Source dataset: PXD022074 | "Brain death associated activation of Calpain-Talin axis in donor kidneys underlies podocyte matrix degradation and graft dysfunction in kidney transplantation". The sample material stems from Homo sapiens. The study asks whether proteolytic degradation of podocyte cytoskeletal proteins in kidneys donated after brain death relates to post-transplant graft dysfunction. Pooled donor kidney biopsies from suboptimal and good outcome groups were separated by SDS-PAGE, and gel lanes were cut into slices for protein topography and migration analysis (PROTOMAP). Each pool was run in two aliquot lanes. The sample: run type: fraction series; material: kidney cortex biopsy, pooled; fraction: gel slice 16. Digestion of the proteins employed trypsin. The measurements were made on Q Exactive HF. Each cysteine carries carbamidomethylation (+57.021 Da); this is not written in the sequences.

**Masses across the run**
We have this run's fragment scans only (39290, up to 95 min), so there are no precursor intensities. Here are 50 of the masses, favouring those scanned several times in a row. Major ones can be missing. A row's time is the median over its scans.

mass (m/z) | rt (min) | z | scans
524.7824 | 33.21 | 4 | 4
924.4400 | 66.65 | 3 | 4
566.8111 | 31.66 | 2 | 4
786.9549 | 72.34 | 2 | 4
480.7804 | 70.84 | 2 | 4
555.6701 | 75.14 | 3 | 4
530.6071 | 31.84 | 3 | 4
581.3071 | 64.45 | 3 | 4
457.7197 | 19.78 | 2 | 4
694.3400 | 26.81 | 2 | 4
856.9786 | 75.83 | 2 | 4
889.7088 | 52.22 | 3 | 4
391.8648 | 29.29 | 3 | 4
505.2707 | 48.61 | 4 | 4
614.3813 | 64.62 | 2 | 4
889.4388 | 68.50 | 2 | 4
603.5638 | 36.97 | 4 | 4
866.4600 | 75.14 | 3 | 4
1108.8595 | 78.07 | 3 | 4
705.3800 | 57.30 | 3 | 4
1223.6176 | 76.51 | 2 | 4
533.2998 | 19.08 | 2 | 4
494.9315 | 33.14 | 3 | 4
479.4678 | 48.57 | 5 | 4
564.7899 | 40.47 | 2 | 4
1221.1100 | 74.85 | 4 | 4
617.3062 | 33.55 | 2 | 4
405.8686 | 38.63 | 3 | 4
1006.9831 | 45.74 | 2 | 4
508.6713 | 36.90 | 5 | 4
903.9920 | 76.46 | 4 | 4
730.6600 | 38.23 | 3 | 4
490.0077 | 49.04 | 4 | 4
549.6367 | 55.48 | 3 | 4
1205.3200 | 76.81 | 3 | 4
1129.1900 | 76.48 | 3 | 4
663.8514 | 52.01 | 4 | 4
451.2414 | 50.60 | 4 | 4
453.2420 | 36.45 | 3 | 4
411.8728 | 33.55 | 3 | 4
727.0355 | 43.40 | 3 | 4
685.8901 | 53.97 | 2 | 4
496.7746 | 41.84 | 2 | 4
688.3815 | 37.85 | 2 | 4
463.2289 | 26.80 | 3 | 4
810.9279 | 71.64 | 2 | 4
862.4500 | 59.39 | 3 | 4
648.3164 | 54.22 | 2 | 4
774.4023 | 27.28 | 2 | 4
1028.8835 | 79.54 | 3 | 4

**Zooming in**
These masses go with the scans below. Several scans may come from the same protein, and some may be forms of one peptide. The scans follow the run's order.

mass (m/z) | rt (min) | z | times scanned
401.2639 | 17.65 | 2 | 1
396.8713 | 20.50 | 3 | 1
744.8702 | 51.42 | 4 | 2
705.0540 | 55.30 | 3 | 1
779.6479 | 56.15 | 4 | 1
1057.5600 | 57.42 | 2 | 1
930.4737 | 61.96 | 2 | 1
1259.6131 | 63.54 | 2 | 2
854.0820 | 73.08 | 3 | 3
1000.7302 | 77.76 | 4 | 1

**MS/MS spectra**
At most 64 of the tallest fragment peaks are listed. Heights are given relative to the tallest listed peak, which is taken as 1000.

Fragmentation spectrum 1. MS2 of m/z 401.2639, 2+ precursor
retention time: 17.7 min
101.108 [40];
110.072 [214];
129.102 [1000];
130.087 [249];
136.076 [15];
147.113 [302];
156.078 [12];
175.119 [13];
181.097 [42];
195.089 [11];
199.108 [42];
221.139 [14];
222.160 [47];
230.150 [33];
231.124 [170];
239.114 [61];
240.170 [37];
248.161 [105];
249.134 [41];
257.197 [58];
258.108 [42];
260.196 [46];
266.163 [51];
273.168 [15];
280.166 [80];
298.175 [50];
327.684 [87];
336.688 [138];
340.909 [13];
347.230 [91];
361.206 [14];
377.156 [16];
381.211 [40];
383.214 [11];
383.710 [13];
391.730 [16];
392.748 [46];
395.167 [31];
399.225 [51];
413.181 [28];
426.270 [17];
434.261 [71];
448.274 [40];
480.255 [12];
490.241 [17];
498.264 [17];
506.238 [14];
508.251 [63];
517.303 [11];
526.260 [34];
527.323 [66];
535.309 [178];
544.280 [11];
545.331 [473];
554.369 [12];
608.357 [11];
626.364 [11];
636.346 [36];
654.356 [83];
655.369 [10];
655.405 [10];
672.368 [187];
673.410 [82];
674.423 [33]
Fragment annotation: 101.108 = a1, 129.102 = y1-H2O, 130.087 = y1-NH3, 147.113 = y1, 230.150 = y2-H2O, 240.170 = b2-NH3, 248.161 = y2, 257.197 = b2, 273.168 = y5++, 280.166 = int. PTV-H2O, 298.175 = int. PTV, 347.230 = y3, 392.748 = precursor-NH3++, 399.225 = int. PTVT, 426.270 = int. KPTV, 448.274 = y4, 527.323 = y5-H2O, 545.331 = y5, 554.369 = b5
Putative IDs:
1) KKPTVTK: very strong

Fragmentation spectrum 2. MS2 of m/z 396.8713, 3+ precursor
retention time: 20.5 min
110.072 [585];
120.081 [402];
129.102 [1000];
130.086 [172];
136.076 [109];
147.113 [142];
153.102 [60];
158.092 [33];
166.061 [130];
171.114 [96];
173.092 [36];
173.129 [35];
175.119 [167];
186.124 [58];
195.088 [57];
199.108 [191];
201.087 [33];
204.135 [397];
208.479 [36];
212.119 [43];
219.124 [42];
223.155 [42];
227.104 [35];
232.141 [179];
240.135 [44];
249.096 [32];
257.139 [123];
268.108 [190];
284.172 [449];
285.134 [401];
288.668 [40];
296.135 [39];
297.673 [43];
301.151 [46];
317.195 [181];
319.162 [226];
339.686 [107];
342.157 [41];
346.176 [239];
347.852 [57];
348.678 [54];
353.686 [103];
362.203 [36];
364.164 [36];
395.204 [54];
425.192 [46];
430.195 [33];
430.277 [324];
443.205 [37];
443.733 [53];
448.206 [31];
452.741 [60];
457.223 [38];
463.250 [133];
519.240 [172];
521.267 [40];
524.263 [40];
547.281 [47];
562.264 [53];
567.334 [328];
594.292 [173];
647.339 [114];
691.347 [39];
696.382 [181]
Fragment annotation: 110.072 = immonium H, 120.081 = immonium F, 129.102 = y1-H2O, 130.086 = y1-NH3, 147.113 = y1, 186.124 = y2-H2O, 204.135 = y2, 257.139 = a2, 285.134 = b2, 296.135 = int. HGT, 301.151 = y3-H2O, 319.162 = y3, 342.157 = b3, 347.852 = y10+++, 362.203 = b7-H2O++, 395.204 = int. HGTV, 425.192 = b4-H2O, 430.195 = y4-H2O, 443.205 = b4, 443.733 = y9-H2O++, 448.206 = y4, 452.741 = y9++, 519.240 = y5, 521.267 = y10++, 524.263 = b5-H2O, 647.339 = y6
Putative IDs:
1) FHGTVKAEN[+0.9840]GK: very strong

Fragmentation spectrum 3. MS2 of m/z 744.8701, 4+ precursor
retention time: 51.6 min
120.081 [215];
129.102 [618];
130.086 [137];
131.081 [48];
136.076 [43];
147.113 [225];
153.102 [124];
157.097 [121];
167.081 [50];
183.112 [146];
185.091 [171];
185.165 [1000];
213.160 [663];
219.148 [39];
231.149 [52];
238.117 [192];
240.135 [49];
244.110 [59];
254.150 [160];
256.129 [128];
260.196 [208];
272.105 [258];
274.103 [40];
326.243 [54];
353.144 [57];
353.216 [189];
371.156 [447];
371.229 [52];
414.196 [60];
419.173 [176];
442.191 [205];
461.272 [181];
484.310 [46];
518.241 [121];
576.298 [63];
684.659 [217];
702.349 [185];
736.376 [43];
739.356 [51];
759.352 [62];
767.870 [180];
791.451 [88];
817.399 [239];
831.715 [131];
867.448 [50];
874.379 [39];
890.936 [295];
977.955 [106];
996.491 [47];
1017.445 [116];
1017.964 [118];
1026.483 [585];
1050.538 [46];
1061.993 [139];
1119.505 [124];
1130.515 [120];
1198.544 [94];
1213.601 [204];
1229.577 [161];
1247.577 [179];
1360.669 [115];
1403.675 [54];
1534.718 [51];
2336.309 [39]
Fragment annotation: none
Putative IDs: no confident match

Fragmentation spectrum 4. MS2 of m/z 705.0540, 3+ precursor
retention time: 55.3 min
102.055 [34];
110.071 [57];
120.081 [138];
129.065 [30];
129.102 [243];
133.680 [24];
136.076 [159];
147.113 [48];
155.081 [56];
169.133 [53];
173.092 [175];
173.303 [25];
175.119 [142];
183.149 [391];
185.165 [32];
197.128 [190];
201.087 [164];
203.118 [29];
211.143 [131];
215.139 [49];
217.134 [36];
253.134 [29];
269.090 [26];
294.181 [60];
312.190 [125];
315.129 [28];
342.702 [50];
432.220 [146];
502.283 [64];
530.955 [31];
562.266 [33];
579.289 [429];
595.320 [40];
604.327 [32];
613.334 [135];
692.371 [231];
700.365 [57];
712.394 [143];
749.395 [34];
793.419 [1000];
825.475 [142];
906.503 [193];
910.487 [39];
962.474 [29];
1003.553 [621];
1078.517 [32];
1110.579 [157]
Fragment annotation: 102.055 = immonium E, 120.081 = immonium F, 173.092 = a2, 175.119 = y1, 183.149 = int. PI-CO, 197.128 = int. IT-H2O, 201.087 = b2, 211.143 = int. PI, 215.139 = int. IT, 294.181 = int. PIT-H2O, 312.190 = int. PIT, 315.129 = b3, 432.220 = y3, 502.283 = y8++, 562.266 = y4-NH3, 579.289 = y4, 595.320 = b6-H2O, 604.327 = b12++, 613.334 = b6, 692.371 = y5, 712.394 = b7, 793.419 = y6, 825.475 = b8, 906.503 = y7, 1003.553 = y8, 1110.579 = b11
Putative IDs:
1) AENGKLVINGNPITIFQER: very strong

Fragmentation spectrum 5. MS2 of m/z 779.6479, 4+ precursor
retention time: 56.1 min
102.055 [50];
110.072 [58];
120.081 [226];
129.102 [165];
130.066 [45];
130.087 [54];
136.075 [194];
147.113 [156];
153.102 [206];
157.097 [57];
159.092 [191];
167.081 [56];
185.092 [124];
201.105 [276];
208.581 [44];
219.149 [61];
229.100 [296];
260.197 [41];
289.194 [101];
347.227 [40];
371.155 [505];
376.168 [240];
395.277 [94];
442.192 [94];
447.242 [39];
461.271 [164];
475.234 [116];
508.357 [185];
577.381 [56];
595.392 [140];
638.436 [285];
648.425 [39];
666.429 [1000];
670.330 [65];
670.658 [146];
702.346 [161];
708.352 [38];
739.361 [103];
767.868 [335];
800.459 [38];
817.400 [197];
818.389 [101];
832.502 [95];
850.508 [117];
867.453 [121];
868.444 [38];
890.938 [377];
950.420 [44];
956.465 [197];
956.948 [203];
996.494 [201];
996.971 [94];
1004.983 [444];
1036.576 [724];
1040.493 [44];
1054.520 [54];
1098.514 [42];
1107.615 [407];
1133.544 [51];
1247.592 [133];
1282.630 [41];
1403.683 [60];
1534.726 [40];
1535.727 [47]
Fragment annotation: 102.055 = immonium E, 110.072 = immonium H, 120.081 = immonium F, 129.102 = y1-H2O, 130.087 = y1-NH3, 136.075 = immonium Y, 147.113 = y1, 157.097 = int. GV, 167.081 = int. PS-H2O, 185.092 = int. PS, 201.105 = int. PM-CO, 229.100 = int. PM, 260.197 = y2, 289.194 = b5-H2O++, 347.227 = y3, 371.155 = int. PSAD, 376.168 = int. PMF, 395.277 = b3, 442.192 = int. PSADA, 461.271 = y4, 475.234 = int. PMFV, 508.357 = b4, 577.381 = b5-H2O, 595.392 = b5, 638.436 = a6, 648.425 = b6-H2O, 666.429 = b6, 670.330 = y17+++, 670.658 = y17+++ 13C, 702.346 = y12++, 739.361 = y6, 767.868 = y13++, 817.400 = y14++, 832.502 = b8-H2O, 850.508 = b8, 867.453 = y7, 890.938 = y15++, 956.465 = y16++, 996.494 = y8, 1004.983 = y17++, 1036.576 = b10, 1040.493 = y18++, 1107.615 = b11, 1133.544 = y9, 1247.592 = y10, 1403.683 = y12, 1534.726 = y13, 1535.727 = y13 13C
Putative IDs:
1) [+26.0157]-RVIISAPSADAPMFVMGVNHEKYDNSLK: strong

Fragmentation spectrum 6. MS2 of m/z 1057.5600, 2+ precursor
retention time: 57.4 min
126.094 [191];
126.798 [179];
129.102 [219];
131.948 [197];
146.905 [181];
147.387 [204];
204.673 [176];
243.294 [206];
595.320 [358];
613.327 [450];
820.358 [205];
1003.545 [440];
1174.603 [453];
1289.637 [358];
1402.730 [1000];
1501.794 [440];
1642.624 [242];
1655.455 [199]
Fragment annotation: 595.320 = b6-H2O, 613.327 = b6, 1003.545 = y8, 1174.603 = y10, 1289.637 = y11, 1402.730 = y12, 1501.794 = y13
Putative IDs:
1) AENGKLVIN[+0.9840]GNPITIFQER: strong

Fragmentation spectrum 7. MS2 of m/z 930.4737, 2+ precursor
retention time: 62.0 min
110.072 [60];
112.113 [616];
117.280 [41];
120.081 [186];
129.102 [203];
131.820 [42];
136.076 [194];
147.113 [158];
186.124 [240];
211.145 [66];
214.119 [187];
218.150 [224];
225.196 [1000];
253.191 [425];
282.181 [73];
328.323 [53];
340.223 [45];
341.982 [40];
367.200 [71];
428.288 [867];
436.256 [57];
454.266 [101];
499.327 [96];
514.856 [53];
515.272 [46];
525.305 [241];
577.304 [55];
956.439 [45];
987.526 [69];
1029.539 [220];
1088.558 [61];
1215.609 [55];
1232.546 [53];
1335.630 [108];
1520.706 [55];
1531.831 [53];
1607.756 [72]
Fragment annotation: 112.113 = a1, 129.102 = y1-H2O, 147.113 = y1, 211.145 = int. PL, 218.150 = y2, 225.196 = a2, 253.191 = b2, 282.181 = int. LAP, 340.223 = b3, 428.288 = y4, 436.256 = b4-H2O, 454.266 = b4, 499.327 = y5, 525.305 = b5, 956.439 = b9-H2O, 987.526 = y9, 1088.558 = y10, 1335.630 = y12, 1520.706 = y14, 1607.756 = y15
Putative IDs:
1) [+26.0157]-IISNASCTTNCLAPLAK: strong

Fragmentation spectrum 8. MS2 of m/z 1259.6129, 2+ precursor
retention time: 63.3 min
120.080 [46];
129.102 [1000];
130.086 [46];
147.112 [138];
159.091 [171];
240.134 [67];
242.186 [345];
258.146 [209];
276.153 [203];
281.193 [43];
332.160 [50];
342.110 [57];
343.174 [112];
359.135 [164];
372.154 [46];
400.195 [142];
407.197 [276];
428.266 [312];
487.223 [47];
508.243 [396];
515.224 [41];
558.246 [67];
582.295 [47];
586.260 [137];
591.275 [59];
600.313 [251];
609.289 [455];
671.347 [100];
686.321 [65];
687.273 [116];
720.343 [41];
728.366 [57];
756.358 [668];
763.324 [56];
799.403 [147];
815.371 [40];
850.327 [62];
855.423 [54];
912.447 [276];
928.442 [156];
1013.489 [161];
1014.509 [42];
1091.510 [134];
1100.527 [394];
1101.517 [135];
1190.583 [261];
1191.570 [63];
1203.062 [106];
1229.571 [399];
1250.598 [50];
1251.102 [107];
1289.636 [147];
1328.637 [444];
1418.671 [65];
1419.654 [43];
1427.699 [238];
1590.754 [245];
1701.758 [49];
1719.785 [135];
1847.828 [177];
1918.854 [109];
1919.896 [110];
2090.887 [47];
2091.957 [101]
Fragment annotation: 120.080 = immonium F, 129.102 = y1-H2O, 130.086 = y1-NH3, 147.112 = y1, 159.091 = immonium W, 242.186 = b2, 258.146 = y2-H2O, 276.153 = y2, 359.135 = int. WGD, 407.197 = y3, 428.266 = b3, 508.243 = y4, 582.295 = b5-H2O, 591.275 = y5-H2O, 600.313 = b5, 609.289 = y5, 671.347 = b6, 728.366 = b7, 756.358 = y6, 799.403 = b8, 855.423 = y7, 912.447 = y8, 928.442 = b9, 1013.489 = y9, 1091.510 = b10, 1100.527 = y10, 1190.583 = b11, 1203.062 = y22++, 1229.571 = y11, 1250.598 = precursor-H2O++, 1251.102 = precursor-NH3++, 1289.636 = b12, 1328.637 = y12, 1418.671 = b13, 1427.699 = y13, 1590.754 = y14, 1719.785 = y15, 1847.828 = y17
Putative IDs:
1) IKWGDAGAEYVVESTGVFTTMEK: very strong

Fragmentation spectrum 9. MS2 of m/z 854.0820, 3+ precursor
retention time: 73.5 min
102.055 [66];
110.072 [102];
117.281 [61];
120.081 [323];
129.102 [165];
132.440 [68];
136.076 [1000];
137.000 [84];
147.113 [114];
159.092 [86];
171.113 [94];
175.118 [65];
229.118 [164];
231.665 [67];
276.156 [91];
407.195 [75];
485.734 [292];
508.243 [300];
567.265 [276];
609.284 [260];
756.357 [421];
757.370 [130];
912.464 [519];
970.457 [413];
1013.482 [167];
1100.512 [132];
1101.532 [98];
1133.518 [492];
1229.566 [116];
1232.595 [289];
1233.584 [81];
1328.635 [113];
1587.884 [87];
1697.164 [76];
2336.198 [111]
Relative to scan 8, the neutral mass is about 42.01 Da heavier. The peaks in common include that scan's y3, y4, y5, y6, y9, y10, y11 and y12. Moved by the same mass: scan 8's b9 to 970.457, b10 to 1133.518, b11 to 1232.595.
Fragment annotation: 102.055 = immonium E, 120.081 = immonium F, 129.102 = y1-H2O, 136.076 = immonium Y, 147.113 = y1, 159.092 = immonium W, 229.118 = int. VE, 276.156 = y2, 407.195 = y3, 485.734 = b9++, 508.243 = y4, 567.265 = b10++, 609.284 = y5, 756.357 = y6, 970.457 = b9, 1013.482 = y9, 1100.512 = y10, 1133.518 = b10, 1229.566 = y11, 1232.595 = b11, 1328.635 = y12
Putative IDs:
1) [+42.0106]-IKWGDAGAEYVVESTGVFTTMEK: moderate

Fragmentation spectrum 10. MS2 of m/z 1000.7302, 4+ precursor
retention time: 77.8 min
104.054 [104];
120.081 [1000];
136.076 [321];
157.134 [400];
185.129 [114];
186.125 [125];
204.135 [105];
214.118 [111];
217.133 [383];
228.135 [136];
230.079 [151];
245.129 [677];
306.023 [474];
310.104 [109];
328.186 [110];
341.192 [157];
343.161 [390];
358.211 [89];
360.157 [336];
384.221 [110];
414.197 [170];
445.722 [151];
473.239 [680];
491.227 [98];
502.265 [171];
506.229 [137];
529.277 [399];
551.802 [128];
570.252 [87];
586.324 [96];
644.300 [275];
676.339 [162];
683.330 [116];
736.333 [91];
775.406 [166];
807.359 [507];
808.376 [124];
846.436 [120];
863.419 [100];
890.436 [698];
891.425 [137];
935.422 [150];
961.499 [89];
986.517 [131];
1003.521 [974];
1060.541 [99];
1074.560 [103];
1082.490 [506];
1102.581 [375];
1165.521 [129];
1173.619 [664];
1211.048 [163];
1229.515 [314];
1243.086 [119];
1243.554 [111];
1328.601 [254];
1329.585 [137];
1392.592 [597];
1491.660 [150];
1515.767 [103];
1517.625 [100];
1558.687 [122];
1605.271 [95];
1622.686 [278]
Fragment annotation: 104.054 = immonium M, 120.081 = immonium F, 136.076 = immonium Y, 157.134 = int. AI-CO, 185.129 = int. AI, 186.125 = y2-H2O, 204.135 = y2, 217.133 = int. PF-CO, 228.135 = int. IN, 230.079 = int. ND, 245.129 = int. PF, 328.186 = int. VDI, 341.192 = y3, 343.161 = int. IND, 358.211 = int. PFI, 360.157 = int. DPF, 414.197 = int. AIND, 445.722 = b9++, 473.239 = int. DPFI, 491.227 = b5, 502.265 = b10++, 529.277 = y5, 551.802 = b11++, 586.324 = int. PFIDL, 644.300 = y6, 676.339 = b7, 775.406 = b8, 807.359 = y7, 890.436 = b9, 935.422 = y8, 1003.521 = b10, 1082.490 = y9, 1102.581 = b11, 1165.521 = y10-CH4SO, 1173.619 = b12, 1229.515 = y10, 1243.086 = y20++, 1392.592 = y11, 1491.660 = y12, 1515.767 = b15, 1622.686 = y13
Putative IDs:
1) AAFNSGKVDIVAINDPFIDLNYMVYM[+15.9949]FQYDSTHGK: very strong

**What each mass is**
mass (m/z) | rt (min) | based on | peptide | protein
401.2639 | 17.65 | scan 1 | KKPTVTK | TRAM1
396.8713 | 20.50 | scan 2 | FHGTVKAEN[+0.9840]GK | GAPDH
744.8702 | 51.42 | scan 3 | unknown | -
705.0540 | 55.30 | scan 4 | AENGKLVINGNPITIFQER | GAPDH
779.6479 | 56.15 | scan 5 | [+26.0157]-RVIISAPSADAPMFVMGVNHEKYDNSLK | GAPDH
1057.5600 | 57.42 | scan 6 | AENGKLVIN[+0.9840]GNPITIFQER | GAPDH
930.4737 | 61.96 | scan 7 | [+26.0157]-IISNASCTTNCLAPLAK | GAPDH
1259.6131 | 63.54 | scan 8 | IKWGDAGAEYVVESTGVFTTMEK | GAPDH
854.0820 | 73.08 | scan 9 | [+42.0106]-IKWGDAGAEYVVESTGVFTTMEK (uncertain) | GAPDH, if the peptide is right
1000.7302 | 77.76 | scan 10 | AAFNSGKVDIVAINDPFIDLNYMVYM[+15.9949]FQYDSTHGK | GAPDH

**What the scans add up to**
- Scans 2, 4, 5, 6, 7, 8 and 10: 6 peptides of Glyceraldehyde-3-phosphate dehydrogenase (GAPDH, P04406). These scans cover residues 21-80, 85-107 and 118-162 of its 335 residues. Scan 9 may belong here too.